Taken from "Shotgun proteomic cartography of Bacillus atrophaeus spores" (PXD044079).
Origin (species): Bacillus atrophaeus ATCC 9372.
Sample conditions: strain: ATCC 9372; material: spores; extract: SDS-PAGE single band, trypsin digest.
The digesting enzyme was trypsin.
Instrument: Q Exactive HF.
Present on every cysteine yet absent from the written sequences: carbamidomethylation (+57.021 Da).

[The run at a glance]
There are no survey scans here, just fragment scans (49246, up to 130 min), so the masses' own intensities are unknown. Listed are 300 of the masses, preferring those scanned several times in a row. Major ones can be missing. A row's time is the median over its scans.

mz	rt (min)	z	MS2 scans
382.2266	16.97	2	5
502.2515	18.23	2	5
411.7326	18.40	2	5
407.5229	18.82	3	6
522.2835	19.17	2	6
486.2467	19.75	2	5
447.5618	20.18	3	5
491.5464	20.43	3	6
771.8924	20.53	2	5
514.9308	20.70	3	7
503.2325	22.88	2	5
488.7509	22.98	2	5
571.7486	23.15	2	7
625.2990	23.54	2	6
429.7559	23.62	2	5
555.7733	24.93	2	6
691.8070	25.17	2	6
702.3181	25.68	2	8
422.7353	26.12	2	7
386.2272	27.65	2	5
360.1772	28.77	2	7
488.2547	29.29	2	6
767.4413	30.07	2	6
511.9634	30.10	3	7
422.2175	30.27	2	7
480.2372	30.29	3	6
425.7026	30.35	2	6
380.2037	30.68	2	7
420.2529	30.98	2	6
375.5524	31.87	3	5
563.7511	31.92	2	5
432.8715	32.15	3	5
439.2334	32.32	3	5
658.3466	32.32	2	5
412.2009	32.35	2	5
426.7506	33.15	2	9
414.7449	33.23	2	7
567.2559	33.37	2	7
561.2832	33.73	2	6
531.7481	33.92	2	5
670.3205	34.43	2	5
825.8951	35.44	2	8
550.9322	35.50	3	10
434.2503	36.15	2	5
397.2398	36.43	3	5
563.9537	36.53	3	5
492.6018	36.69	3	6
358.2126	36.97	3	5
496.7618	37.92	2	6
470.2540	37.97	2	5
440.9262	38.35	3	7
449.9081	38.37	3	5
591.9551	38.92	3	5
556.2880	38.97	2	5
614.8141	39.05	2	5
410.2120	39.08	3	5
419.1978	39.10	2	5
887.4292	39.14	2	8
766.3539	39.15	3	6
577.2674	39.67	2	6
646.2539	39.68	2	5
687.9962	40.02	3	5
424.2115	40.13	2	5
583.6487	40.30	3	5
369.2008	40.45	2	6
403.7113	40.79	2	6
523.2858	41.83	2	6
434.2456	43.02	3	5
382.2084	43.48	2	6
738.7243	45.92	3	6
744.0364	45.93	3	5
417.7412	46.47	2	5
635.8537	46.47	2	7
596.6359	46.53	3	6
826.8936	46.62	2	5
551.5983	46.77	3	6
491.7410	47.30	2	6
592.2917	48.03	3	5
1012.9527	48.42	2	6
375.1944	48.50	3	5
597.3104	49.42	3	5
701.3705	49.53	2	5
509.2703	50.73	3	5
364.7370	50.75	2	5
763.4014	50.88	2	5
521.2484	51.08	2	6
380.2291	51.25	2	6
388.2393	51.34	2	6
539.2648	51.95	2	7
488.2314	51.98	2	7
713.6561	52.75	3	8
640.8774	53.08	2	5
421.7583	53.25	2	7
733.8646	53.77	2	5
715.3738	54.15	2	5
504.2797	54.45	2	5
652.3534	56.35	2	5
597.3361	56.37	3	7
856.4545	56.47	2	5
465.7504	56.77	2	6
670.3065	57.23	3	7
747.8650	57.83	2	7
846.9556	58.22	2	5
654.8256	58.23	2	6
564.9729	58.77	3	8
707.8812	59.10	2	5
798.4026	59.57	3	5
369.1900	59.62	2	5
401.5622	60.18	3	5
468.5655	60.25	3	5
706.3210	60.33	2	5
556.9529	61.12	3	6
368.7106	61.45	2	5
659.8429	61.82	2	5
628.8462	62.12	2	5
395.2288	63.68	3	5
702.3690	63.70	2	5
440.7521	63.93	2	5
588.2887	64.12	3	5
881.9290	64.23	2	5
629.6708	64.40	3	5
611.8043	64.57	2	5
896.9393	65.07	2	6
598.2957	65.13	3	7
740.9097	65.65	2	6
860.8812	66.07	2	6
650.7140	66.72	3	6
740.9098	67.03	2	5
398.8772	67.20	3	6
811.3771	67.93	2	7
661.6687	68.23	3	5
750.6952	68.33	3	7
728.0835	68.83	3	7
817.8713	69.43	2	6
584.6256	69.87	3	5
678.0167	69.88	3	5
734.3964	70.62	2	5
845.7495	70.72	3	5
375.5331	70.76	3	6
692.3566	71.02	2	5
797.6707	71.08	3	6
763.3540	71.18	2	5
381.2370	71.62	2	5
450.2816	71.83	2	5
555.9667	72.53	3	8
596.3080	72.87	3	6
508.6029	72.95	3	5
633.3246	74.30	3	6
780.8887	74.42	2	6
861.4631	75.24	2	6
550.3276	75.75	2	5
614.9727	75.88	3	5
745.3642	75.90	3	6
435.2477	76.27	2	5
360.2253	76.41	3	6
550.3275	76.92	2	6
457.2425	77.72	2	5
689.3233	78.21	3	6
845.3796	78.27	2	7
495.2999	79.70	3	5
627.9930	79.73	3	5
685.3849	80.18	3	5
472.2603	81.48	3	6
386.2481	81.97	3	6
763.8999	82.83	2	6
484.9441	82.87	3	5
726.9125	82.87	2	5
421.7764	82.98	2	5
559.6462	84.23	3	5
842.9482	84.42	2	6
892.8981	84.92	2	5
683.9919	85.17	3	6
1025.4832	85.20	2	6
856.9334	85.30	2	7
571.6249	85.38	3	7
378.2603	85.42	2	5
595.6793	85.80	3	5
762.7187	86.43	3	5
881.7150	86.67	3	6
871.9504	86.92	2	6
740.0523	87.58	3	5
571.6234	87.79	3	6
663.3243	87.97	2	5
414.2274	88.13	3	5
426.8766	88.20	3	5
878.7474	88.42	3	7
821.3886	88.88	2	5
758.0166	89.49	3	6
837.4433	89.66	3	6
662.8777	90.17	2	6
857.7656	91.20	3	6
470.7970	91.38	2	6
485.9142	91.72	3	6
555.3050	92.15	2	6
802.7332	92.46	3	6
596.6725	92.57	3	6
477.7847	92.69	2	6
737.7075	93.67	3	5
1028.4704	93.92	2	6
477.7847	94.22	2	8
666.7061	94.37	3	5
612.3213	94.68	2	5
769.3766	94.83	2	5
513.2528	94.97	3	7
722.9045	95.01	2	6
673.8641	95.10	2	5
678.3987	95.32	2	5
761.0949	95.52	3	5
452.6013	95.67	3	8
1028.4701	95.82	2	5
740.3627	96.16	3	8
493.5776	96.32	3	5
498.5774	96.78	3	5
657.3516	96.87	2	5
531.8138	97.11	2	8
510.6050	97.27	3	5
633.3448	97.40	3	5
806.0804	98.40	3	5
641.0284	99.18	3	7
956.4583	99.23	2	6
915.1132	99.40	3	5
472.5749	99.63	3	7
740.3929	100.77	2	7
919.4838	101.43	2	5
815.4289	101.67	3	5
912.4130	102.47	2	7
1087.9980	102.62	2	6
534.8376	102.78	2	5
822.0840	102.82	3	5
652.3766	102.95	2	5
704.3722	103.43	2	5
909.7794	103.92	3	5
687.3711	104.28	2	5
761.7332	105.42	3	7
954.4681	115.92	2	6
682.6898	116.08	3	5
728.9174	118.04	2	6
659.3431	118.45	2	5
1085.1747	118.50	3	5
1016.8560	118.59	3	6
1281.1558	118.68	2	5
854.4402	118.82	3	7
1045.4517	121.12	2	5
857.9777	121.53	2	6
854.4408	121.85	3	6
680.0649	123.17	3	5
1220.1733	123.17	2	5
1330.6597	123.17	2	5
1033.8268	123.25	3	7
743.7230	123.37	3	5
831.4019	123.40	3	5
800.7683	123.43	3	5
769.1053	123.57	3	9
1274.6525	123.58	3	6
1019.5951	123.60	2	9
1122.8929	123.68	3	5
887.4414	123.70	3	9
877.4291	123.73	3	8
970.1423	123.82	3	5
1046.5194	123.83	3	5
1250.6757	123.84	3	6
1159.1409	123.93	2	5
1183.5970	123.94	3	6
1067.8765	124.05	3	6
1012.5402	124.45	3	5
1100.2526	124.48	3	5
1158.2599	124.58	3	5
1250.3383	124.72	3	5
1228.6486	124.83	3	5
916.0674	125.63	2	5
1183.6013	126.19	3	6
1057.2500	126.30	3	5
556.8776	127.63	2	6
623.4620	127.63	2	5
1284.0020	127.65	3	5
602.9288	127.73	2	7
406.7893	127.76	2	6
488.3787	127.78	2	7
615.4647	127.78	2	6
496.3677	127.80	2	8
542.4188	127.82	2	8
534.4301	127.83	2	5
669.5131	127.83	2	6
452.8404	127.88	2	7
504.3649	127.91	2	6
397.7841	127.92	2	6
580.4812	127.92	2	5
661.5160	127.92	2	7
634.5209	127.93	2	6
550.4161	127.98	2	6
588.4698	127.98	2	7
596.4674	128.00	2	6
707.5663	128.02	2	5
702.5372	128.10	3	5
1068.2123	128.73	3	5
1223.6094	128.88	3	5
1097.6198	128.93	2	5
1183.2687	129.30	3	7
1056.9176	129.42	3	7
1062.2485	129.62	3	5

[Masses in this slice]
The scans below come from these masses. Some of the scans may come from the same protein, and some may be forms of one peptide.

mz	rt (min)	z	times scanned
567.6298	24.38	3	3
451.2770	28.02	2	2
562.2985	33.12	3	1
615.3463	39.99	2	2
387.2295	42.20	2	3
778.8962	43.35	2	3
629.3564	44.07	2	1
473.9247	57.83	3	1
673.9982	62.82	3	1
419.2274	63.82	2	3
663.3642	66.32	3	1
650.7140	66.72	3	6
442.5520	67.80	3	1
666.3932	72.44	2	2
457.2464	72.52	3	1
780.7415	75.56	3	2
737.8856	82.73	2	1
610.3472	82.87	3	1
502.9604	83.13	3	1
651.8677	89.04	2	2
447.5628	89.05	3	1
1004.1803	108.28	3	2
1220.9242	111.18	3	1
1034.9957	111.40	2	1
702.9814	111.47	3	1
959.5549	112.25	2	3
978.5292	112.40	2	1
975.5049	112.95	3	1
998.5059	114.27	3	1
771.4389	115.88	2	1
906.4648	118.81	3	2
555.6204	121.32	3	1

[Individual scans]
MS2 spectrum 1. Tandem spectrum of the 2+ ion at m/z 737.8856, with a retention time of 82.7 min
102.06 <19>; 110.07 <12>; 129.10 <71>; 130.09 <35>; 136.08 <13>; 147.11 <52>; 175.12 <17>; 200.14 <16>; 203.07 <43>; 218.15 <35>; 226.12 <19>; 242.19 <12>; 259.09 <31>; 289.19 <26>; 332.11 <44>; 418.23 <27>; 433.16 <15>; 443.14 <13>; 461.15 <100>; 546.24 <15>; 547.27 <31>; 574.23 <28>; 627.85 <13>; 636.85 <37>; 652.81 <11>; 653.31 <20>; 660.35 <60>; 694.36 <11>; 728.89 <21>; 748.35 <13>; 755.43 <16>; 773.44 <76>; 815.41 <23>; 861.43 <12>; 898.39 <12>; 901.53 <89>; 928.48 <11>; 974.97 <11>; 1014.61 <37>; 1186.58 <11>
Labelled peaks: 147.11 = y1, 218.15 = y2, 289.19 = y3, 418.23 = y4, 547.27 = y5, 660.35 = y6, 773.44 = y7, 901.53 = y8, 1014.61 = y9, 636.85 = y11(2+), 694.36 = y12(2+), 203.07 = b2, 332.11 = b3, 461.15 = b4, 574.23 = b5, 815.41 = b7, 928.48 = b8, 1186.58 = b10, 129.10 = y1-18, 130.09 = y1-17, 200.14 = y2-18, 755.43 = y7-18, 627.85 = y11-18(2+), 443.14 = b4-18, 433.16 = a4, 242.19 = IK internal, 259.09 = EE internal, 102.06 = imm. E
Peptide call: SDEEIKILEEAAK (0.99)
Protein: Aminopeptidase (BATR1942_10545, A0ABM5LYU6)

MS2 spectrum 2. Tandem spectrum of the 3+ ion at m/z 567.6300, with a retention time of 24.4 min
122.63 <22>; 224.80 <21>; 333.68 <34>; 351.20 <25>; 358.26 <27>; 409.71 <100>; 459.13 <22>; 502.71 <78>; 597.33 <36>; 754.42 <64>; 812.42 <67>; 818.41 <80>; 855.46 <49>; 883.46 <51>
Labelled peaks: 818.41 = y7, 409.71 = y7(2+), 597.33 = b5, 812.42 = b7, 883.46 = b8, 754.42 = y7-64, 333.68 = b6-18(2+), 855.46 = a8
Peptide call: TRPIESQAPGVM[+15.9949]DRK (0.60)
Protein: ATP synthase subunit alpha (atpA, A0ABM5M297), if the peptide is right

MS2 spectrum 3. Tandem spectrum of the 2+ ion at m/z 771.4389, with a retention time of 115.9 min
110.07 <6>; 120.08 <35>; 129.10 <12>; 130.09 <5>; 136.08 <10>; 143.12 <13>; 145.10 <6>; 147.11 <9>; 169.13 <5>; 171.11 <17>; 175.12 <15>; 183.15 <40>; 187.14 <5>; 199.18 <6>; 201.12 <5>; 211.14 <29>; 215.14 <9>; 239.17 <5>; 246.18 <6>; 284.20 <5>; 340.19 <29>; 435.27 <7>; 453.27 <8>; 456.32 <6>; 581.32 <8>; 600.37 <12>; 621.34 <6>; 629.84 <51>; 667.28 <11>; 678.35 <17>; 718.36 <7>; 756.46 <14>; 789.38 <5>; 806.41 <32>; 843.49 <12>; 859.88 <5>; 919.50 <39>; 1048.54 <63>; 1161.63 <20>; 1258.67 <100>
Labelled peaks: 175.12 = y1, 435.27 = y3, 678.35 = y5, 806.41 = y6, 919.50 = y7, 1048.54 = y8, 1161.63 = y9, 581.32 = y9(2+), 1258.67 = y10, 629.84 = y10(2+), 171.11 = b2, 284.20 = b3, 789.38 = y6-17, 621.34 = y10-17(2+), 143.12 = a2, 183.15 = IP-28 internal, 211.14 = IP internal, 340.19 = PLE internal, 453.27 = IPLE internal, 120.08 = imm. F
Peptide call: GLIPLEIQNEFLR (0.99)
Protein: N-acetyltransferase domain-containing protein (BATR1942_01365, A0ABM5LTZ6)

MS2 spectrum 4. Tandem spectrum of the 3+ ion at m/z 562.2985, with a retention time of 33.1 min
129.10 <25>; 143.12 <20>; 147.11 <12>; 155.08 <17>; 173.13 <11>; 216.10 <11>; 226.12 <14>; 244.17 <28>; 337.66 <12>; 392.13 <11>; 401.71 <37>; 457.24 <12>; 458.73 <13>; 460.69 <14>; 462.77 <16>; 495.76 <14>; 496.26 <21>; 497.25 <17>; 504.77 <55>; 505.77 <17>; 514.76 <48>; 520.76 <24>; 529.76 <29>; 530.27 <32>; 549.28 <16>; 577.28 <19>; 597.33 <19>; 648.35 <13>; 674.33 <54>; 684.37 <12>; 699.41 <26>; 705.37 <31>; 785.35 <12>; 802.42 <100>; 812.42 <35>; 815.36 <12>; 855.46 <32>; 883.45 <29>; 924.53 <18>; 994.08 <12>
Labelled peaks: 147.11 = y1, 549.28 = y4, 648.35 = y5, 705.37 = y6, 802.42 = y7, 401.71 = y7(2+), 597.33 = b5, 684.37 = b6, 812.42 = b7, 883.45 = b8, 129.10 = y1-18, 855.46 = y8-18, 226.12 = APG internal
Peptide call: TRPIESQAPGVMDRK (0.99)
Protein: ATP synthase subunit alpha (atpA, A0ABM5M297)

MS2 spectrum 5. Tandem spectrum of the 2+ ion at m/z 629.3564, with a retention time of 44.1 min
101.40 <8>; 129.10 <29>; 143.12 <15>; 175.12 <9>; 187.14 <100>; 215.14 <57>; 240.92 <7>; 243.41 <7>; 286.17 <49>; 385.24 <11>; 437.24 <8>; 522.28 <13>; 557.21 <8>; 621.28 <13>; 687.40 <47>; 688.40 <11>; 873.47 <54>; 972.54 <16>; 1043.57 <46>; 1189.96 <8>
Labelled peaks: 687.40 = y6, 873.47 = y8, 437.24 = y8(2+), 972.54 = y9, 1043.57 = y10, 522.28 = y10(2+), 215.14 = b2, 286.17 = b3, 385.24 = b4, 129.10 = y1-18, 187.14 = a2
Peptide call: TIAVGEPSDKLK (0.90)
Protein: Aminopeptidase (BATR1942_10545, A0ABM5LYU6)

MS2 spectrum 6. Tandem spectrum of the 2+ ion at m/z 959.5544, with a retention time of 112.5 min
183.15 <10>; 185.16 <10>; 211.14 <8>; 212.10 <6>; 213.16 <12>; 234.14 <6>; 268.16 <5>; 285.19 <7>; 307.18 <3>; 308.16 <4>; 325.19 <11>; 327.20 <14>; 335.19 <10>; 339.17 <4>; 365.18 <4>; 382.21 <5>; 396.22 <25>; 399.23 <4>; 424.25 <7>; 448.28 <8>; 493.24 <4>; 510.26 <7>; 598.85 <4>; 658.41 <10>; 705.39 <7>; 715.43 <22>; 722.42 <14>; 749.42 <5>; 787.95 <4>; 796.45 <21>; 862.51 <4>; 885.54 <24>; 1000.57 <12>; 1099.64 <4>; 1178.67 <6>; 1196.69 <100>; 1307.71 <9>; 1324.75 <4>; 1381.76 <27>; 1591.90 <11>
Labelled peaks: 234.14 = y2, 335.19 = y3, 448.28 = y4, 658.41 = y6, 715.43 = y7, 885.54 = y9, 1000.57 = y10, 1099.64 = y11, 1196.69 = y12, 598.85 = y12(2+), 1324.75 = y13, 1381.76 = y14, 1591.90 = y16, 796.45 = y16(2+), 213.16 = b2, 327.20 = b3, 424.25 = b4, 722.42 = b7, 1178.67 = y12-18, 1307.71 = y13-17, 787.95 = y16-17(2+), 705.39 = b7-17, 185.16 = a2, 183.15 = PL-28 internal, 211.14 = PL internal, 212.10 = NP internal, 268.16 = PLG internal, 325.19 = NPL internal, 382.21 = NPLG internal, 396.22 = PLGQ internal
Peptide call: IVNPLGQPVDGLGPILTSK (0.99)
Protein: ATP synthase subunit alpha (atpA, A0ABM5M297)

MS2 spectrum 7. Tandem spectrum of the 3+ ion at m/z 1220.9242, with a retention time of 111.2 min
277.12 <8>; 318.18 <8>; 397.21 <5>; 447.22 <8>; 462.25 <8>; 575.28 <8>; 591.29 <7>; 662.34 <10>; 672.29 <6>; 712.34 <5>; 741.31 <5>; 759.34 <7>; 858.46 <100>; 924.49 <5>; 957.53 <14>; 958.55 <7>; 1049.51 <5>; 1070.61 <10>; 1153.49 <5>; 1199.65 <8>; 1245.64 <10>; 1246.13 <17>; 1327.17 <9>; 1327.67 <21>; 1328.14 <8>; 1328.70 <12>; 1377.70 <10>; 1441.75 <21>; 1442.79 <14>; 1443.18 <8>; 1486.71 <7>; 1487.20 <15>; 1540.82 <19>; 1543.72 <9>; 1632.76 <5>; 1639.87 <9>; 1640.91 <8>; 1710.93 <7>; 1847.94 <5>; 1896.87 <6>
Labelled peaks: 462.25 = y4, 591.29 = y5, 662.34 = y6, 858.46 = y8, 957.53 = y9, 1070.61 = y10, 1199.65 = y11, 1441.75 = y14, 1540.82 = y15, 1639.87 = y16, 1710.93 = y17, 924.49 = y18(2+), 1245.64 = y24(2+), 1327.17 = y25(2+), 1377.70 = y26(2+), 1443.18 = y27(2+), 1486.71 = y28(2+), 1543.72 = y29(2+), 318.18 = b3, 447.22 = b4, 575.28 = b5, 672.29 = b6-17, 759.34 = b7-17, 1153.49 = b10-18, 277.12 = FE internal, 397.21 = PVAE internal, 1246.13 = y24(2+)+i, 1327.67 = y25(2+)+i, 1487.20 = y28(2+)+i
Peptide call: LGFEQNSMTYGTYASYHAVVNGAELVPVAESVEK (0.99)
Protein: Aminopeptidase (BATR1942_10545, A0ABM5LYU6)

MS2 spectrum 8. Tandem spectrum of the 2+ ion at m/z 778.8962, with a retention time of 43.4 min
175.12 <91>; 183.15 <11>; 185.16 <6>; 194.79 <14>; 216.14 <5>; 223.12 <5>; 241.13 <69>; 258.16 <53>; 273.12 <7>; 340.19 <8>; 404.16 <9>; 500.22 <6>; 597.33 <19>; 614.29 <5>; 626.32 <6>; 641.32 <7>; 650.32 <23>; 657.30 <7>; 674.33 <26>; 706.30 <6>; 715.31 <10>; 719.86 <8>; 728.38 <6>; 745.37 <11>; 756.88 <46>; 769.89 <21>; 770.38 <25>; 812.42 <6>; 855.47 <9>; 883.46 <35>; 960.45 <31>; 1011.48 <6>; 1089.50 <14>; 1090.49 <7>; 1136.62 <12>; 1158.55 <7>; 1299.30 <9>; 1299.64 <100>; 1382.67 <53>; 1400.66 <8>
Relative to scan 4, this peptide measures about 128.10 Da lighter. The peaks in common include scan 4's b5, b7 and b8. Shifted by that mass: scan 4's y7 to 674.33 (y6 here).
Labelled peaks: 175.12 = y1, 674.33 = y6, 745.37 = y7, 960.45 = y9, 1089.50 = y10, 1299.64 = y12, 650.32 = y12(2+), 258.16 = b2, 597.33 = b5, 812.42 = b7, 883.46 = b8, 1382.67 = b13, 273.12 = y2-17, 404.16 = y3-17, 657.30 = y6-17, 641.32 = y12-18(2+), 719.86 = y13-17(2+), 241.13 = b2-17, 855.47 = a8, 769.89 = parent-18(2+), 770.38 = parent-17(2+), 340.19 = PIE internal, 500.22 = PGVMD internal, 626.32 = PIESQA internal
Peptide call: TRPIESQAPGVMDR (0.99)
Protein: ATP synthase subunit alpha (atpA, A0ABM5M297)

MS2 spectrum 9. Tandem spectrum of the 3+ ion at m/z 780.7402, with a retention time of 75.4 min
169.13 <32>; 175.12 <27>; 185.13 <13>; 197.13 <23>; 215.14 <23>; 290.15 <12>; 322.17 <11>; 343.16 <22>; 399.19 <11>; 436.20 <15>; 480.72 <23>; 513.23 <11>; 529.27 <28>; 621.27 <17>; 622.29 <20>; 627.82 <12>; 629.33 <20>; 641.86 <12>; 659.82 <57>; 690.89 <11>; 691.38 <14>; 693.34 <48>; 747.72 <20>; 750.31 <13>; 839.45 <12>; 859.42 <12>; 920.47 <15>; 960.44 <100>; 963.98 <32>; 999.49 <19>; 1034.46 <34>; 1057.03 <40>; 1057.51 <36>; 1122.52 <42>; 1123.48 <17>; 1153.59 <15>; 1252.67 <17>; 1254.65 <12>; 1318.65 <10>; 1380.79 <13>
Labelled peaks: 175.12 = y1, 290.15 = y2, 621.27 = y5, 750.31 = y6, 960.44 = y8, 480.72 = y8(2+), 963.98 = y16(2+), 1057.03 = y18(2+), 747.72 = y19(3+), 1252.67 = b11, 690.89 = b12(2+)
Peptide call: VKDAPLKEIEEKPLEMAEDR (0.90)
Protein: DinB-like domain-containing protein (BATR1942_13330, A0ABM5M0Q0)

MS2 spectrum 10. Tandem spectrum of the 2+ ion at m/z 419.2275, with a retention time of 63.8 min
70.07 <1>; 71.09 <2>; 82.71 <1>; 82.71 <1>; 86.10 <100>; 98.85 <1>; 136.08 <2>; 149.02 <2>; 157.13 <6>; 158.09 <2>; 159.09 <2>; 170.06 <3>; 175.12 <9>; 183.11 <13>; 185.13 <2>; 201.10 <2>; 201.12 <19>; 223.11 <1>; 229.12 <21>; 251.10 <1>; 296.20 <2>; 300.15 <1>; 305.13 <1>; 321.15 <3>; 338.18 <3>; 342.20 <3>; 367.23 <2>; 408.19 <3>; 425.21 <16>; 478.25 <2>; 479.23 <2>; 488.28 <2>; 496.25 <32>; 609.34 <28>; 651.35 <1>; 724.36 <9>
Labelled peaks: 175.12 = y1, 338.18 = y2, 425.21 = y3, 496.25 = y4, 609.34 = y5, 724.36 = y6, 229.12 = b2, 342.20 = b3, 158.09 = y1-17, 321.15 = y2-17, 408.19 = y3-17, 479.23 = y4-17, 201.12 = a2, 157.13 = LA-28 internal, 185.13 = LA internal, 223.11 = SY-28 internal, 251.10 = SY internal, 300.15 = DLA internal, 86.10 = imm. L/I, 136.08 = imm. Y
Peptide call: LDLASYR (0.99)
Protein: ATP synthase subunit alpha (atpA, A0ABM5M297)

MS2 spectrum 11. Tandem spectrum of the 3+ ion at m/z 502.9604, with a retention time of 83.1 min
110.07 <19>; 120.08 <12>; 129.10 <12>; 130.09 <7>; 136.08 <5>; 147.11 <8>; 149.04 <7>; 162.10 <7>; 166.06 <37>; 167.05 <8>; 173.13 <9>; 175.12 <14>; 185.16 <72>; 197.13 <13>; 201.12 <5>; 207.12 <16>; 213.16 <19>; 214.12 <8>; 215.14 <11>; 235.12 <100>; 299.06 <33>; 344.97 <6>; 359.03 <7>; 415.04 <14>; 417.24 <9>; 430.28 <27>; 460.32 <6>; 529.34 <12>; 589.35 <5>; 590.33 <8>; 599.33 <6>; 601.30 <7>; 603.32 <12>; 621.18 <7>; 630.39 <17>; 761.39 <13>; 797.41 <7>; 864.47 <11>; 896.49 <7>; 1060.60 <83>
Labelled peaks: 147.11 = y1, 460.32 = y4, 589.35 = y5, 864.47 = y7, 1060.60 = y9, 599.33 = y10(2+), 213.16 = b2, 129.10 = y1-18, 130.09 = y1-17, 590.33 = y10-18(2+), 185.16 = a2, 601.30 = PVFQE internal, 110.07 = imm. H, 120.08 = imm. F
Peptide call: VLPHPVFQELTVK (0.99)
Protein: DinB-like domain-containing protein (BATR1942_13330, A0ABM5M0Q0)

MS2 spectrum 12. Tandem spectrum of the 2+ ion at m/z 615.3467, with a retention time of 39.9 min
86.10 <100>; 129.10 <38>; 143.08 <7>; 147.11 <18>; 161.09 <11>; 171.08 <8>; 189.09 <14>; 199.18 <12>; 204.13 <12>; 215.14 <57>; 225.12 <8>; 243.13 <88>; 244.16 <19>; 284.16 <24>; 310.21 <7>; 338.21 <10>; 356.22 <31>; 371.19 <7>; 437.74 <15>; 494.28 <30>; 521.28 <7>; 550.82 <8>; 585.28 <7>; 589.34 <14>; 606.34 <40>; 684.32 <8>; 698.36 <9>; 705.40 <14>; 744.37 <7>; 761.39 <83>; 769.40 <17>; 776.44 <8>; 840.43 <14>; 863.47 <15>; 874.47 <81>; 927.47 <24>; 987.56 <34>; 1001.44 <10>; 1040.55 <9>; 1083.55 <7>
Labelled peaks: 147.11 = y1, 204.13 = y2, 589.34 = y5, 761.39 = y7, 874.47 = y8, 437.74 = y8(2+), 987.56 = y9, 494.28 = y9(2+), 550.82 = y10(2+), 243.13 = b2, 356.22 = b3, 129.10 = y1-18, 744.37 = y7-17, 225.12 = b2-18, 338.21 = b3-18, 215.14 = a2, 606.34 = parent-18(2+), 86.10 = imm. L/I
Peptide call: ELIIGDRQTGK (0.99)
Protein: ATP synthase subunit alpha (atpA, A0ABM5M297)
Likely co-fragmented peptide: STLSAAIM[+15.9949]GHPK, charge 2, m/z 614.82; its peaks: 189.09 = b2, 244.16 = y2, 585.28 = y5, 698.36 = y6, 840.43 = y8, 927.47 = y9, 1040.55 = y10

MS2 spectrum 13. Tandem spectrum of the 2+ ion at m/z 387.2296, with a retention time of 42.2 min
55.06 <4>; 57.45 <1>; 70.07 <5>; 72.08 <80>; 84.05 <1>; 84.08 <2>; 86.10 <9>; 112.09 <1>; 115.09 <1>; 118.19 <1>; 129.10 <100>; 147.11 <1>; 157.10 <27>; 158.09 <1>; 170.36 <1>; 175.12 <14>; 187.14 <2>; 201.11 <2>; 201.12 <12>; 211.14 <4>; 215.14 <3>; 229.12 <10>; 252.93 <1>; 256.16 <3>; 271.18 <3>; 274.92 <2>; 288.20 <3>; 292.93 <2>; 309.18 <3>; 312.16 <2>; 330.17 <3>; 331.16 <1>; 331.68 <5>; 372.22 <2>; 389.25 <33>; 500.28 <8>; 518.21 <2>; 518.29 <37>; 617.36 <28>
Labelled peaks: 175.12 = y1, 288.20 = y2, 389.25 = y3, 518.29 = y4, 617.36 = y5, 309.18 = y5(2+), 157.10 = b2, 256.16 = b3, 158.09 = y1-17, 271.18 = y2-17, 372.22 = y3-17, 500.28 = y4-18, 129.10 = a2, 187.14 = TL-28 internal, 201.12 = VE-28 internal, 215.14 = TL internal, 229.12 = VE internal, 312.16 = VET-18 internal, 330.17 = VET internal, 72.08 = imm. V, 84.05 = imm. E-18, 86.10 = imm. L/I, 112.09 = imm. R-17
Peptide call: GVVETLR (0.99)
Protein: ATP synthase subunit alpha (atpA, A0ABM5M297)

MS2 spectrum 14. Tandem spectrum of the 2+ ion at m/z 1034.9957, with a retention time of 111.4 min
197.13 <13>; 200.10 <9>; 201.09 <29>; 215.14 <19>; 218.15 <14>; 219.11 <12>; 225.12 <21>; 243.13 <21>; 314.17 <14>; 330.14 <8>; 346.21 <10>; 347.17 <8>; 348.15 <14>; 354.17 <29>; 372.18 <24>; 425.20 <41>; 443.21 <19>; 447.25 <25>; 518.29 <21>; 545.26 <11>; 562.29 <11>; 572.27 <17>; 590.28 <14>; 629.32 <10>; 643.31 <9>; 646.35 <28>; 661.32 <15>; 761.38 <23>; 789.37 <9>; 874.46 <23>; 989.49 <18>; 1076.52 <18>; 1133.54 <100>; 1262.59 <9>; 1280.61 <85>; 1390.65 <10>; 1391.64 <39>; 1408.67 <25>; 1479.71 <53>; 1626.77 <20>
Labelled peaks: 218.15 = y2, 346.21 = y3, 447.25 = y4, 518.29 = y5, 646.35 = y6, 761.38 = y7, 874.46 = y8, 989.49 = y9, 1076.52 = y10, 1133.54 = y11, 1280.61 = y12, 1408.67 = y13, 1479.71 = y14, 1626.77 = y15, 243.13 = b2, 372.18 = b3, 443.21 = b4, 590.28 = b5, 661.32 = b6, 789.37 = b7, 629.32 = y6-17, 1390.65 = y13-18, 1391.64 = y13-17, 225.12 = b2-18, 354.17 = b3-18, 425.20 = b4-18, 572.27 = b5-18, 643.31 = b6-18, 215.14 = a2, 562.29 = a5, 200.10 = AQ internal, 201.09 = EA internal, 219.11 = AF internal, 314.17 = LEA internal, 330.14 = EAF-18 internal, 347.17 = FAQ internal, 348.15 = EAF internal
Peptide call: ELEAFAQFGSDLDQATQAK (0.99)
Protein: ATP synthase subunit alpha (atpA, A0ABM5M297)

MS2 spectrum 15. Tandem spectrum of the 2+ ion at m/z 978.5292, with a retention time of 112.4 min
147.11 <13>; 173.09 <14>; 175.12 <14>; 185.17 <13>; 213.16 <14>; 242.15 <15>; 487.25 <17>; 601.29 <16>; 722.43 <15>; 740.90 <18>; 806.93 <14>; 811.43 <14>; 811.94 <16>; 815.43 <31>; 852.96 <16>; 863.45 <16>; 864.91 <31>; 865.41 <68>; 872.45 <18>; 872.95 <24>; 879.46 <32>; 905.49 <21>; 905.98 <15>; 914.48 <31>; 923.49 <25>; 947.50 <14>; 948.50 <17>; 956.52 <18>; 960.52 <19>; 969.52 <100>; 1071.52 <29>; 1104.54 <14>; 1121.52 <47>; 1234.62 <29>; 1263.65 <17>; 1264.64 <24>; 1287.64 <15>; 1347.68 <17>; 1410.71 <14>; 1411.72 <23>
Labelled peaks: 147.11 = y1, 1234.62 = y12, 815.43 = y16(2+), 872.45 = y17(2+), 213.16 = b2, 722.43 = b7, 1071.52 = b10, 806.93 = y16-17(2+), 863.45 = y17-18(2+), 185.17 = a2, 969.52 = parent-18(2+), 872.95 = y17(2+)+i
Peptide call: IVNPLGQPVDGLGPILTSK and a calcium ion in place of two protons (+37.947 Da), position not fixed by the fragments (0.30)
Protein: ATP synthase subunit alpha (atpA, A0ABM5M297), if the peptide is right

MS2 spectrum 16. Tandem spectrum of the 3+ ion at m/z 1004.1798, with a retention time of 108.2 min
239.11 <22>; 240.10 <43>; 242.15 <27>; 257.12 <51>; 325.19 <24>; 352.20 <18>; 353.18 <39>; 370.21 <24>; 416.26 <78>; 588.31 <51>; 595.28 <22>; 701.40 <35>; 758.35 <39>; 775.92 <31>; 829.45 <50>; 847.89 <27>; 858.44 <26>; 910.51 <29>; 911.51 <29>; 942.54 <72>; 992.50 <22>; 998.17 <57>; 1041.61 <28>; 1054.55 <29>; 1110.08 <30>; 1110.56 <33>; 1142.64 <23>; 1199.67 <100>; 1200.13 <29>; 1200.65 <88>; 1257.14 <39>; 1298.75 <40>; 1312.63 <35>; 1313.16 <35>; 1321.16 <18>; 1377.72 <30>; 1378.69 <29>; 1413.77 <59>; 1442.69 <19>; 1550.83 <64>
Labelled peaks: 416.26 = y4, 588.31 = y6, 701.40 = y7, 829.45 = y8, 942.54 = y9, 1041.61 = y10, 1199.67 = y12, 1298.75 = y13, 1413.77 = y14, 1550.83 = y15, 775.92 = y15(2+), 1054.55 = y20(2+), 1257.14 = y23(2+), 1321.16 = y24(2+), 1377.72 = y25(2+), 257.12 = b2, 370.21 = b3, 1110.08 = y21-17(2+), 239.11 = b2-18, 240.10 = b2-17, 352.20 = b3-18, 353.18 = b3-17, 595.28 = b5-17, 758.35 = b6-17, 1442.69 = b12-18, 847.89 = b14-18(2+), 998.17 = parent-18(3+), 242.15 = QI internal
Peptide call: QQIQNYQSEIEVHDVGTVIQIGDGIAR (0.99)
Protein: ATP synthase subunit alpha (atpA, A0ABM5M297)

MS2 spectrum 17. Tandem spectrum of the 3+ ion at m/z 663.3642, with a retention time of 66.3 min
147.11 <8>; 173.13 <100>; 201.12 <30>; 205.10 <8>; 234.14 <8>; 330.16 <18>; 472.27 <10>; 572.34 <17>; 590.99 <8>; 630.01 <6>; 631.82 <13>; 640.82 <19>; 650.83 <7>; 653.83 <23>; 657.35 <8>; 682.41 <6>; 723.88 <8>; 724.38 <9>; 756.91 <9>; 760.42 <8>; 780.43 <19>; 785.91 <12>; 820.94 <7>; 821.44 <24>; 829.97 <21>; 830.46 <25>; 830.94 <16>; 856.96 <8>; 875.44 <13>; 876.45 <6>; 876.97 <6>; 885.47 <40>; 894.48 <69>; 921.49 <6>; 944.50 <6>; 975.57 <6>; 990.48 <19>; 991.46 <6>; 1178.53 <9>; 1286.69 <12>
Labelled peaks: 147.11 = y1, 472.27 = y4, 682.41 = y6, 723.88 = y12(2+), 780.43 = y13(2+), 829.97 = y14(2+), 894.48 = y15(2+), 201.12 = b2, 330.16 = b3, 653.83 = b11(2+), 856.96 = b15(2+), 921.49 = b16(2+), 650.83 = y11-18(2+), 820.94 = y14-18(2+), 821.44 = y14-17(2+), 885.47 = y15-18(2+), 173.13 = a2, 657.35 = parent-18(3+), 724.38 = y12(2+)+i
Peptide call: TVEVLKQDLNKPLPVEK plus a calcium ion in place of two protons (+37.947 Da), site not determined (0.90)
Protein: ATP synthase subunit alpha (atpA, A0ABM5M297)

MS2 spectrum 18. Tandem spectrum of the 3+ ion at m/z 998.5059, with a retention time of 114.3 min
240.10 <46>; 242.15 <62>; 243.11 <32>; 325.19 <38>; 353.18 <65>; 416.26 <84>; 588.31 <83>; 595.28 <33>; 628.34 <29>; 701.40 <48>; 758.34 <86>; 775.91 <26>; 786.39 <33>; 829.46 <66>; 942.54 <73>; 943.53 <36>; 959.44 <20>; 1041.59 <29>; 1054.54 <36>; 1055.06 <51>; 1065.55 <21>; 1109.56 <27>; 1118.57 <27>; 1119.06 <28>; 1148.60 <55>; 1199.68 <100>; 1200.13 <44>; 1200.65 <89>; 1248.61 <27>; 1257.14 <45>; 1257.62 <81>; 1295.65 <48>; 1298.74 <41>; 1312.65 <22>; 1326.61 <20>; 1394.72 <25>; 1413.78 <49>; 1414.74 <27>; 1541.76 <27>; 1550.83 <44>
Against scan 16, the neutral mass is about 17.02 Da lighter. Recurring here: that scan's y10, y12, y13, y14, y15, y15(2+), y20(2+) and y23(2+). Moved by the same mass: scan 16's b2 to 240.10, b3 to 353.18.
Labelled peaks: 416.26 = y4, 588.31 = y6, 701.40 = y7, 829.46 = y8, 942.54 = y9, 1041.59 = y10, 1199.68 = y12, 1298.74 = y13, 1413.78 = y14, 1550.83 = y15, 775.91 = y15(2+), 1054.54 = y20(2+), 1118.57 = y21(2+), 1200.13 = y22(2+), 1257.14 = y23(2+), 240.10 = b2, 353.18 = b3, 595.28 = b5, 758.34 = b6, 1109.56 = y21-18(2+), 1248.61 = y23-17(2+), 1312.65 = y24-17(2+), 1326.61 = b11-18, 325.19 = a3, 242.15 = QI internal, 243.11 = QN internal
Peptide call: [-17.0265]-QQIQNYQSEIEVHDVGTVIQIGDGIAR (0.99)
Protein: ATP synthase subunit alpha (atpA, A0ABM5M297)

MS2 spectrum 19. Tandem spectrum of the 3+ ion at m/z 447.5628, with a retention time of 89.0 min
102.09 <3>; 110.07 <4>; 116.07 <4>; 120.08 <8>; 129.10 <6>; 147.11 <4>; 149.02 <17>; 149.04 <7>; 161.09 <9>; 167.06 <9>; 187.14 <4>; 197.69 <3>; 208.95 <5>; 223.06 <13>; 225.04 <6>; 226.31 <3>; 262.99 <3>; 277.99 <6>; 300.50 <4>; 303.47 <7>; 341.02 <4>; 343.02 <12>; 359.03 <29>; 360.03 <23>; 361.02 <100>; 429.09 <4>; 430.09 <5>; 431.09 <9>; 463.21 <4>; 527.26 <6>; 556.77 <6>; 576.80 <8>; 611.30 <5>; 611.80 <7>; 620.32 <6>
Labelled peaks: 147.11 = y1, 527.26 = y9(2+), 576.80 = y10(2+), 620.32 = y11(2+), 129.10 = y1-18, 611.30 = y11-18(2+), 611.80 = y11-17(2+), 161.09 = a2
Peptide call: TSVAIDTILNQK plus a calcium ion in place of two protons (+37.947 Da), site not determined (0.40)
Protein: ATP synthase subunit alpha (atpA, A0ABM5M297), if the peptide is right

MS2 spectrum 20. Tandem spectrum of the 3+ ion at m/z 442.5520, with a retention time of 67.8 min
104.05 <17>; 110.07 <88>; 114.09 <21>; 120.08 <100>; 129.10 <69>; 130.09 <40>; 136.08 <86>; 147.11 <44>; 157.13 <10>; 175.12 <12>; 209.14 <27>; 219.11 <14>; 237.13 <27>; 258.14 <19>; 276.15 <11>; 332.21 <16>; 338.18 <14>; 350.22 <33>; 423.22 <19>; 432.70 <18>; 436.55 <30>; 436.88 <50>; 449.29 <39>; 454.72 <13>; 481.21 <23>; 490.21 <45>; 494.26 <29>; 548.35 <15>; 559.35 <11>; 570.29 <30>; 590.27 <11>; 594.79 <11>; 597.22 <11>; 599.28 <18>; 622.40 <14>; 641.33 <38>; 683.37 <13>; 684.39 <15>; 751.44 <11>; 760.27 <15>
Labelled peaks: 147.11 = y1, 594.79 = y10(2+), 237.13 = b2, 350.22 = b3, 449.29 = b4, 548.35 = b5, 432.70 = b7(2+), 490.21 = b8(2+), 590.27 = b10(2+), 129.10 = y1-18, 130.09 = y1-17, 597.22 = y5-18, 760.27 = y6-18, 332.21 = b3-18, 481.21 = b8-18(2+), 209.14 = a2, 436.55 = parent-18(3+), 436.88 = parent-17(3+), 110.07 = imm. H, 136.08 = imm. Y
Peptide call: HVLVVYDDLSK with a calcium ion in place of two protons (+37.947 Da) (unlocalised) (0.90)
Protein: ATP synthase subunit alpha (atpA, A0ABM5M297)

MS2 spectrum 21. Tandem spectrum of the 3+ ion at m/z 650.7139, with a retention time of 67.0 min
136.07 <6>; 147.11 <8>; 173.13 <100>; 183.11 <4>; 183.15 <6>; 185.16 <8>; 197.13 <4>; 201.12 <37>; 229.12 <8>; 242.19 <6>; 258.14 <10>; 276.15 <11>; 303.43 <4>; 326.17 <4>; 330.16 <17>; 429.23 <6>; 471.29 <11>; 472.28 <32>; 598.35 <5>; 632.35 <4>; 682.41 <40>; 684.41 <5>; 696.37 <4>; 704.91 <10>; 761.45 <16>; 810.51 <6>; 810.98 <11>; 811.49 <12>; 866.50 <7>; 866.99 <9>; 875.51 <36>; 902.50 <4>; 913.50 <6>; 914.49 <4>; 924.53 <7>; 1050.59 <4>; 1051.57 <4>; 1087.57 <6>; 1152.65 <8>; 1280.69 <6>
Relative to scan 17, this peptide measures about 37.95 Da lighter. Recurring here: that scan's b2, b3, y1, y4 and y6. Moved by the same mass, divided by the ion's charge: scan 17's b16(2+) to 902.50, y12(2+) to 704.91, y13(2+) to 761.45, y14(2+) to 810.98, y15(2+) to 875.51.
Labelled peaks: 147.11 = y1, 276.15 = y2, 472.28 = y4, 682.41 = y6, 810.51 = y7, 1152.65 = y10, 704.91 = y12(2+), 761.45 = y13(2+), 810.98 = y14(2+), 875.51 = y15(2+), 201.12 = b2, 330.16 = b3, 429.23 = b4, 913.50 = b8, 902.50 = b16(2+), 258.14 = y2-18, 632.35 = y11-17(2+), 866.50 = y15-18(2+), 866.99 = y15-17(2+), 183.11 = b2-18, 173.13 = a2, 197.13 = PV internal, 229.12 = VE internal, 242.19 = LK internal, 326.17 = PVE internal, 811.49 = y14(2+)+i
Peptide call: TVEVLKQDLNKPLPVEK (0.99)
Protein: ATP synthase subunit alpha (atpA, A0ABM5M297)

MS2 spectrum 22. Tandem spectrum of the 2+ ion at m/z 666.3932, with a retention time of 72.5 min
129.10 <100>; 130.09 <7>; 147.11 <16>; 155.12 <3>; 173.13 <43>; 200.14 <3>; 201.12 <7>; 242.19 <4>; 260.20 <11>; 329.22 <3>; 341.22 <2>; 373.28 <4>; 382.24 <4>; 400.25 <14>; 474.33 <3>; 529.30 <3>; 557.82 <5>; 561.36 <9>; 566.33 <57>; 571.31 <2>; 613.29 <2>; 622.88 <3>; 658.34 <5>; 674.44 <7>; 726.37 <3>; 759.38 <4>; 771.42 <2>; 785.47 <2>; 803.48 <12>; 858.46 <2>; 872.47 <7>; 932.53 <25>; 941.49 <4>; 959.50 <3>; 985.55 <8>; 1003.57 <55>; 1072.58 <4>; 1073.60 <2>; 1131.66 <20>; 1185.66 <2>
Labelled peaks: 147.11 = y1, 260.20 = y2, 373.28 = y3, 474.33 = y4, 561.36 = y5, 674.44 = y6, 803.48 = y7, 932.53 = y8, 1003.57 = y9, 1131.66 = y10, 566.33 = y10(2+), 622.88 = y11(2+), 201.12 = b2, 329.22 = b3, 400.25 = b4, 529.30 = b5, 658.34 = b6, 771.42 = b7, 858.46 = b8, 959.50 = b9, 1072.58 = b10, 1185.66 = b11, 129.10 = y1-18, 130.09 = y1-17, 242.19 = y2-18, 785.47 = y7-18, 985.55 = y9-18, 557.82 = y10-17(2+), 382.24 = b4-18, 941.49 = b9-18, 173.13 = a2, 200.14 = KA internal
Peptide call: SIKAEEISTLIK (0.99)
Protein: ATP synthase subunit alpha (atpA, A0ABM5M297)

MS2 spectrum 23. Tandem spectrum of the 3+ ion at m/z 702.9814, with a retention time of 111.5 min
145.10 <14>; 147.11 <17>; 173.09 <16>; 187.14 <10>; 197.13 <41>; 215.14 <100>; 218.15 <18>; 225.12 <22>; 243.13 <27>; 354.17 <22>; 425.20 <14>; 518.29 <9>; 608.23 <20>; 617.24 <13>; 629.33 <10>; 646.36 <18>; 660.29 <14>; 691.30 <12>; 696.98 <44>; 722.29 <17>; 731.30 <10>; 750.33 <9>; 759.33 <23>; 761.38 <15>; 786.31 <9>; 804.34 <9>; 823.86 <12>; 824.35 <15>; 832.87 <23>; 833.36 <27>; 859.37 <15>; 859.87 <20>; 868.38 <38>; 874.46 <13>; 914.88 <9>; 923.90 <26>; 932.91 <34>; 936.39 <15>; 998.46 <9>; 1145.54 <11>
Against scan 14, this peptide measures about 37.95 Da heavier. Recurring here: that scan's b2, y2, y5, y6, y7 and y8.
Labelled peaks: 147.11 = y1, 218.15 = y2, 518.29 = y5, 646.36 = y6, 761.38 = y7, 874.46 = y8, 759.33 = y14(2+), 832.87 = y15(2+), 868.38 = y16(2+), 932.91 = y17(2+), 243.13 = b2, 629.33 = y6-17, 750.33 = y14-18(2+), 823.86 = y15-18(2+), 824.35 = y15-17(2+), 859.37 = y16-18(2+), 859.87 = y16-17(2+), 923.90 = y17-18(2+), 225.12 = b2-18, 354.17 = b3-18, 425.20 = b4-18, 215.14 = a2, 696.98 = parent-18(3+), 145.10 = AT-28 internal, 173.09 = AT internal, 833.36 = y15(2+)+i
Peptide call: ELEAFAQFGSDLDQATQAK with a calcium ion in place of two protons (+37.947 Da) (unlocalised) (0.90)
Protein: ATP synthase subunit alpha (atpA, A0ABM5M297)

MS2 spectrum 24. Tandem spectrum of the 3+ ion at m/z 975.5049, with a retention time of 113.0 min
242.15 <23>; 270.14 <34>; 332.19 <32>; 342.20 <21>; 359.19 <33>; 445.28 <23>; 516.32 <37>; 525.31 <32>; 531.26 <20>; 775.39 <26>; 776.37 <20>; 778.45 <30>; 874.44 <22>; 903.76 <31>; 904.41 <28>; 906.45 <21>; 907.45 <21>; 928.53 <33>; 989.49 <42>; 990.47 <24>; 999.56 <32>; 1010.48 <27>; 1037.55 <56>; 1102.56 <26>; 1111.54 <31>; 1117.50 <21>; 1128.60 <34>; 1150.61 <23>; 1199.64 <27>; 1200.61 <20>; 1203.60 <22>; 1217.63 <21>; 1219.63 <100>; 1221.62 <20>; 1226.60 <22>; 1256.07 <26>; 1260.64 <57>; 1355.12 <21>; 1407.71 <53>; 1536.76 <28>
Labelled peaks: 332.19 = y3, 445.28 = y4, 516.32 = y5, 778.45 = y7, 1037.55 = y9, 1226.60 = y21(2+), 359.19 = b4, 270.14 = b3-18, 242.15 = AIG internal
Peptide call: TSVAIDTILNQKDQDMICVYVAIGQK with an M+1 precursor (0.90)
Protein: ATP synthase subunit alpha (atpA, A0ABM5M297)

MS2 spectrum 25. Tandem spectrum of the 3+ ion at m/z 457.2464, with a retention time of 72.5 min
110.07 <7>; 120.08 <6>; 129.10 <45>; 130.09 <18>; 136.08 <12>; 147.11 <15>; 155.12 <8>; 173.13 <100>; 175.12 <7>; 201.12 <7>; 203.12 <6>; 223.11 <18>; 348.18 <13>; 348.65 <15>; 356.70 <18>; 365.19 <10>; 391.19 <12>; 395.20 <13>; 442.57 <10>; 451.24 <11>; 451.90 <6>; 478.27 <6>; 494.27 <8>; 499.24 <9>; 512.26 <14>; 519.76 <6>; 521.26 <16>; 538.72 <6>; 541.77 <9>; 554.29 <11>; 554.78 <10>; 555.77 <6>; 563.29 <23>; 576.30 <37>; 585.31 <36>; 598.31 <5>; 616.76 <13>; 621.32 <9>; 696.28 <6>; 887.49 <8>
Labelled peaks: 147.11 = y1, 521.26 = y9(2+), 585.31 = y10(2+), 201.12 = b2, 696.28 = b6, 348.65 = b6(2+), 555.77 = b10(2+), 129.10 = y1-18, 130.09 = y1-17, 512.26 = y9-18(2+), 576.30 = y10-18(2+), 173.13 = a2, 451.24 = parent-18(3+)
Peptide call: SIKAEEISTLIK plus a calcium ion in place of two protons (+37.947 Da), site not determined (0.40)
Protein: ATP synthase subunit alpha (atpA, A0ABM5M297), if the peptide is right

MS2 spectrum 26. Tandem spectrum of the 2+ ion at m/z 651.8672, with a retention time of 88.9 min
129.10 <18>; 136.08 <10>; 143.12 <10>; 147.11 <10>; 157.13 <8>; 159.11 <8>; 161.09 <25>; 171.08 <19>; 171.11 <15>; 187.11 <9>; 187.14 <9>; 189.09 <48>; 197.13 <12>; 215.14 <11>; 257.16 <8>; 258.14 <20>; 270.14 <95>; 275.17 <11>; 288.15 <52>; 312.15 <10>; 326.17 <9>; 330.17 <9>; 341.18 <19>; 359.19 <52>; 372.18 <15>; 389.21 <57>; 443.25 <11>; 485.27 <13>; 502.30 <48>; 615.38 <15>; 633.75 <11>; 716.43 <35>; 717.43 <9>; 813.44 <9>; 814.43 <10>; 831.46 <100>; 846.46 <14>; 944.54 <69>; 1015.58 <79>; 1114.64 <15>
Labelled peaks: 147.11 = y1, 275.17 = y2, 389.21 = y3, 502.30 = y4, 615.38 = y5, 716.43 = y6, 831.46 = y7, 944.54 = y8, 1015.58 = y9, 1114.64 = y10, 189.09 = b2, 288.15 = b3, 359.19 = b4, 129.10 = y1-18, 257.16 = y2-18, 258.14 = y2-17, 372.18 = y3-17, 485.27 = y4-17, 813.44 = y7-18, 814.43 = y7-17, 171.08 = b2-18, 270.14 = b3-18, 341.18 = b4-18, 161.09 = a2, 143.12 = VA-28 internal, 159.11 = SV-28 internal, 171.11 = VA internal, 187.11 = SV internal, 187.14 = TI-28 internal, 197.13 = TI-18 internal, 215.14 = TI internal, 312.15 = IDT-18 internal, 330.17 = IDT internal, 443.25 = IDTI internal
Peptide call: TSVAIDTILNQK (0.99)
Protein: ATP synthase subunit alpha (atpA, A0ABM5M297)

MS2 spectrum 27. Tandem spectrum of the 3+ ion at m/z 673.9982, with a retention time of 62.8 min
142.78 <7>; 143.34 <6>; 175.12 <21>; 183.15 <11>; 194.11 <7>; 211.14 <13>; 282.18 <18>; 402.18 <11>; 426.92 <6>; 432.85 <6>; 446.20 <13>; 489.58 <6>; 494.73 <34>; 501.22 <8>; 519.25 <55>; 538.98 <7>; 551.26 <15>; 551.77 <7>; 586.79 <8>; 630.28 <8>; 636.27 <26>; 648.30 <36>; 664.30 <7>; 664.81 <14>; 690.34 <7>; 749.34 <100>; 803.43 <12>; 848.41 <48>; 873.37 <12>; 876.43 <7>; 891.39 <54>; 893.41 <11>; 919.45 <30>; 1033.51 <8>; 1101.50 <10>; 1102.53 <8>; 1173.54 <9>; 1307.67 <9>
Labelled peaks: 175.12 = y1, 519.25 = y5, 648.30 = y6, 749.34 = y7, 848.41 = y8, 919.45 = y9, 402.18 = b3, 636.27 = b5, 891.39 = b8, 446.20 = b8(2+), 494.73 = b9(2+), 551.26 = b10(2+), 586.79 = b11(2+), 630.28 = y6-18, 183.15 = PL-28 internal, 211.14 = PL internal, 282.18 = APL internal
Peptide call: YTHYAPSAPLAVTEGSAER (0.99)
Protein: Threonylcarbamoyl-AMP synthase (BATR1942_16435, A0ABM5M256)

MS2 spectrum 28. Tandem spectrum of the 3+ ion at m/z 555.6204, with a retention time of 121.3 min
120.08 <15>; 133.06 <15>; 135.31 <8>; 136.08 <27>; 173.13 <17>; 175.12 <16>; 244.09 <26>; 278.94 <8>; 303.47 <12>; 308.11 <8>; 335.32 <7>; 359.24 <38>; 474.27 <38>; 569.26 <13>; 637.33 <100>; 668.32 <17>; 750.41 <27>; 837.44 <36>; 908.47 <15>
Labelled peaks: 175.12 = y1, 359.24 = y3, 474.27 = y4, 637.33 = y5, 750.41 = y6, 837.44 = y7, 908.47 = y8, 244.09 = b2, 569.26 = b5-18, 668.32 = b6-18, 136.08 = imm. Y
Peptide call: DQLETVAASLYDALR (0.99)
Protein: Threonylcarbamoyl-AMP synthase (BATR1942_16435, A0ABM5M256)

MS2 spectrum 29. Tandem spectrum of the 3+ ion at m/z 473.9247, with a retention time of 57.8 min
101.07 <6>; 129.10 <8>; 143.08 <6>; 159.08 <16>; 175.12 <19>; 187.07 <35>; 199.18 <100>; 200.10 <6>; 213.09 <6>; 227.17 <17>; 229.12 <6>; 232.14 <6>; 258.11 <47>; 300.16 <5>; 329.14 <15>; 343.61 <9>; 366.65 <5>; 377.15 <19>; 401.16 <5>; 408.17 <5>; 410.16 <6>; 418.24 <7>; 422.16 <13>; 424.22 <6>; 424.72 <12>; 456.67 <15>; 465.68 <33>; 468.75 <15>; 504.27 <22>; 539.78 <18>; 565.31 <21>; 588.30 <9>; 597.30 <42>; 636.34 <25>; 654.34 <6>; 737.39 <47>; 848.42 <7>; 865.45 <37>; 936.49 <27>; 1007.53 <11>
Labelled peaks: 175.12 = y1, 418.24 = y3, 565.31 = y4, 636.34 = y5, 737.39 = y6, 865.45 = y7, 936.49 = y8, 468.75 = y8(2+), 1007.53 = y9, 504.27 = y9(2+), 539.78 = y10(2+), 597.30 = y11(2+), 227.17 = b2, 848.42 = y7-17, 424.22 = y7-18(2+), 424.72 = y7-17(2+), 588.30 = y11-18(2+), 199.18 = a2, 143.08 = AA internal, 159.08 = DA-28 internal, 187.07 = DA internal, 200.10 = AQ internal, 229.12 = ID internal, 258.11 = DAA internal, 300.16 = IDA internal, 329.14 = DAAA internal, 101.07 = imm. Q
Peptide call: LIDAAAQTAFKDR (0.99)
Protein: DinB-like domain-containing protein (BATR1942_13330, A0ABM5M0Q0)

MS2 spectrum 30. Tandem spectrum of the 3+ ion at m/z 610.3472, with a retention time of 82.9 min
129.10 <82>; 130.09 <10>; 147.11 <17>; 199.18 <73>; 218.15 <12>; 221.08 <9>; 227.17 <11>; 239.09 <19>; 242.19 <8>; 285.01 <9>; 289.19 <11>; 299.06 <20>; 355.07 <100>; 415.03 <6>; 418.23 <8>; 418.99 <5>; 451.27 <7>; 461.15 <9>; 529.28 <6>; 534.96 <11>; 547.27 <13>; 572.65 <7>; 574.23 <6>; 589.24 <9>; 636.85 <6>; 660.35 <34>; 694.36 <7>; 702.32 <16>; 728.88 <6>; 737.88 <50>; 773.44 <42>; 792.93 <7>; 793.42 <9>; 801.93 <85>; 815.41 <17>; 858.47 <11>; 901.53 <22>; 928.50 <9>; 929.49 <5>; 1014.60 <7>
Against scan 1, this peptide measures about 354.26 Da heavier. Shared peaks include scan 1's y3, y4, y5, y6, y7, y8, y11(2+) and y12(2+). Shifted by that mass: scan 1's b4 to 815.41 (b7 here), b5 to 928.50 (b8 here).
Labelled peaks: 147.11 = y1, 218.15 = y2, 289.19 = y3, 418.23 = y4, 547.27 = y5, 660.35 = y6, 773.44 = y7, 901.53 = y8, 451.27 = y8(2+), 636.85 = y11(2+), 694.36 = y12(2+), 737.88 = y13(2+), 801.93 = y14(2+), 534.96 = y14(3+), 858.47 = y15(2+), 572.65 = y15(3+), 227.17 = b2, 815.41 = b7, 928.50 = b8, 129.10 = y1-18, 130.09 = y1-17, 728.88 = y13-18(2+), 792.93 = y14-18(2+), 793.42 = y14-17(2+), 199.18 = a2, 242.19 = IK internal, 461.15 = SDEE internal
Peptide call: LIKSDEEIKILEEAAK (0.99)
Protein: Aminopeptidase (BATR1942_10545, A0ABM5LYU6)

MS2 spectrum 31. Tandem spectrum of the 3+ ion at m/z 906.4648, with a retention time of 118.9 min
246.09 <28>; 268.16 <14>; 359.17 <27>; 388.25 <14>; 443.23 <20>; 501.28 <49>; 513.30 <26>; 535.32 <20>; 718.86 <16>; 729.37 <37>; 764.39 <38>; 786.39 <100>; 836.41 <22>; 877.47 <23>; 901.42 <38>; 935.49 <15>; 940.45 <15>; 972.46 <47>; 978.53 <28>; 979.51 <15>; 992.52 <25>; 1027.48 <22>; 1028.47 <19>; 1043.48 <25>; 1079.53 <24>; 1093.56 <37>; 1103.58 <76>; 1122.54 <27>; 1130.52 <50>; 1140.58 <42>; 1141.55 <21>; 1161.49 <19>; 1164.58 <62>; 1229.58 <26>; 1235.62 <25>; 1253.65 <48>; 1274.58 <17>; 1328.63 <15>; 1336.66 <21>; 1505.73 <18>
Labelled peaks: 388.25 = y4, 535.32 = y5, 268.16 = y5(2+), 764.39 = y7, 877.47 = y8, 978.53 = y9, 1093.56 = y10, 1164.58 = y11, 1235.62 = y12, 1336.66 = y13, 1079.53 = y21(2+), 940.45 = b9, 1027.48 = b10, 1140.58 = b11, 1253.65 = b12, 1122.54 = b11-18
Peptide call: GFEIIEHGGSLIQTAADTINDFGIAK (0.99)
Protein: Aminopeptidase (BATR1942_10545, A0ABM5LYU6)

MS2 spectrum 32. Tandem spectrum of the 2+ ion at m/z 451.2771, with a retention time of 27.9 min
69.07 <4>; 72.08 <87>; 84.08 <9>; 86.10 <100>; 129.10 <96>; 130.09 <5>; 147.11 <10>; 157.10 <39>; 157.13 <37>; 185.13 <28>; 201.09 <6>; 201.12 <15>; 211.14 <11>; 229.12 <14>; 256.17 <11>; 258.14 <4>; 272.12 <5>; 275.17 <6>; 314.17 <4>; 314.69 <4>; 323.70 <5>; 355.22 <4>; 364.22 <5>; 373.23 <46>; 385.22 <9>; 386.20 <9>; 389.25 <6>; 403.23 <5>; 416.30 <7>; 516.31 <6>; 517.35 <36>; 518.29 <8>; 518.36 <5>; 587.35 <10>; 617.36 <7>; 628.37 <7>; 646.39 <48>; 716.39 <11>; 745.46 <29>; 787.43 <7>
Against scan 13, the neutral mass is about 128.10 Da heavier. The peaks in common include that scan's b2 and b3. Shifted by that mass, divided by the ion's charge: that scan's y2 to 416.30 (y3 here), y3 to 517.35 (y4 here), y4 to 646.39 (y5 here), y5 to 745.46 (y6 here), y5(2+) to 373.23 (y6(2+) here).
Labelled peaks: 147.11 = y1, 416.30 = y3, 517.35 = y4, 646.39 = y5, 323.70 = y5(2+), 745.46 = y6, 373.23 = y6(2+), 157.10 = b2, 256.17 = b3, 130.09 = y1-17, 628.37 = y5-18, 314.69 = y5-18(2+), 364.22 = y6-18(2+), 129.10 = a2, 201.12 = VE-28 internal, 229.12 = VE internal, 72.08 = imm. V, 84.08 = imm. K-17, 86.10 = imm. L/I
Peptide call: GVVETLRK (0.99)
Protein: ATP synthase subunit alpha (atpA, A0ABM5M297)
Likely co-fragmented peptide: IAEAIQQK, charge 2, m/z 450.76; its peaks: 185.13 = b2, 275.17 = y2, 314.17 = b3, 403.23 = y3, 516.31 = y4, 587.35 = y5, 716.39 = y6, 787.43 = y7

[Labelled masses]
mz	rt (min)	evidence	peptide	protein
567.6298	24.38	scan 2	TRPIESQAPGVM[+15.9949]DRK (uncertain)	atpA, if the peptide is right
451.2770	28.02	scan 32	GVVETLRK	atpA
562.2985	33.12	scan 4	TRPIESQAPGVMDRK	atpA
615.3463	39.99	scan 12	ELIIGDRQTGK	atpA
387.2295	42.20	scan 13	GVVETLR	atpA
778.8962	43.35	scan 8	TRPIESQAPGVMDR	atpA
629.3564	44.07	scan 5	TIAVGEPSDKLK	Aminopeptidase (A0ABM5LYU6)
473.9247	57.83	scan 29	LIDAAAQTAFKDR	DinB-like domain-containing protein (A0ABM5M0Q0)
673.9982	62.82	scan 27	YTHYAPSAPLAVTEGSAER	Threonylcarbamoyl-AMP synthase (A0ABM5M256)
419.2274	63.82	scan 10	LDLASYR	atpA
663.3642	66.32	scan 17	TVEVLKQDLNKPLPVEK and a calcium ion in place of two protons (+37.947 Da), position not fixed by the fragments	atpA
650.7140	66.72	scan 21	TVEVLKQDLNKPLPVEK	atpA
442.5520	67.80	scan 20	HVLVVYDDLSK and a calcium ion in place of two protons (+37.947 Da), position not fixed by the fragments	atpA
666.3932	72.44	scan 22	SIKAEEISTLIK	atpA
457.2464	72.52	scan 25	SIKAEEISTLIK, carrying a calcium ion in place of two protons (+37.947 Da) at an undetermined site (only a guess)	atpA, if the peptide is right
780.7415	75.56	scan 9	VKDAPLKEIEEKPLEMAEDR	DinB-like domain-containing protein (A0ABM5M0Q0)
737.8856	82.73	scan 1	SDEEIKILEEAAK	Aminopeptidase (A0ABM5LYU6)
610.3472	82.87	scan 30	LIKSDEEIKILEEAAK	Aminopeptidase (A0ABM5LYU6)
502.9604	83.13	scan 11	VLPHPVFQELTVK	DinB-like domain-containing protein (A0ABM5M0Q0)
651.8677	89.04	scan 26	TSVAIDTILNQK	atpA
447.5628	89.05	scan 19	TSVAIDTILNQK and a calcium ion in place of two protons (+37.947 Da), position not fixed by the fragments (only a guess)	atpA, if the peptide is right
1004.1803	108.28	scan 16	QQIQNYQSEIEVHDVGTVIQIGDGIAR	atpA
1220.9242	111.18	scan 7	LGFEQNSMTYGTYASYHAVVNGAELVPVAESVEK	Aminopeptidase (A0ABM5LYU6)
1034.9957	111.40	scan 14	ELEAFAQFGSDLDQATQAK	atpA
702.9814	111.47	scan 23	ELEAFAQFGSDLDQATQAK, carrying a calcium ion in place of two protons (+37.947 Da) at an undetermined site	atpA
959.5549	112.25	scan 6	IVNPLGQPVDGLGPILTSK	atpA
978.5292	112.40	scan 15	IVNPLGQPVDGLGPILTSK, carrying a calcium ion in place of two protons (+37.947 Da) at an undetermined site (only a guess)	atpA, if the peptide is right
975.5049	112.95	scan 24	TSVAIDTILNQKDQDMICVYVAIGQK with an M+1 precursor	atpA
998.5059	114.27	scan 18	[-17.0265]-QQIQNYQSEIEVHDVGTVIQIGDGIAR	atpA
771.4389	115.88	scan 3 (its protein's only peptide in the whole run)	GLIPLEIQNEFLR	N-acetyltransferase domain-containing protein (A0ABM5LTZ6) (rests on one peptide)
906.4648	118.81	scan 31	GFEIIEHGGSLIQTAADTINDFGIAK	Aminopeptidase (A0ABM5LYU6)
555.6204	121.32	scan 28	DQLETVAASLYDALR	Threonylcarbamoyl-AMP synthase (A0ABM5M256)

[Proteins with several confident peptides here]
- Scans 1, 5, 7, 30 and 31: 5 peptides of Aminopeptidase (BATR1942_10545, A0ABM5LYU6). These scans cover residues 64-123, 126-141 and 227-238 of its 353 residues.
- Scans 4, 6, 8, 10, 12, 13, 14, 16, 17, 18, 20, 21, 22, 23, 24, 26 and 32: 14 peptides of ATP synthase subunit alpha (atpA, A0ABM5M297). These scans cover residues 2-40, 107-140, 165-201, 207-214, 255-265, 384-409 and 416-432 of its 502 residues. Scans 2, 15, 19 and 25 may belong here too.
- Scans 9, 11 and 29: 3 peptides of DinB-like domain-containing protein (BATR1942_13330, A0ABM5M0Q0). These scans cover residues 59-91 and 139-151 of its 175 residues.
- Scans 27 and 28: 2 peptides of Threonylcarbamoyl-AMP synthase (BATR1942_16435, A0ABM5M256). These scans cover residues 237-255 and 294-308 of its 346 residues.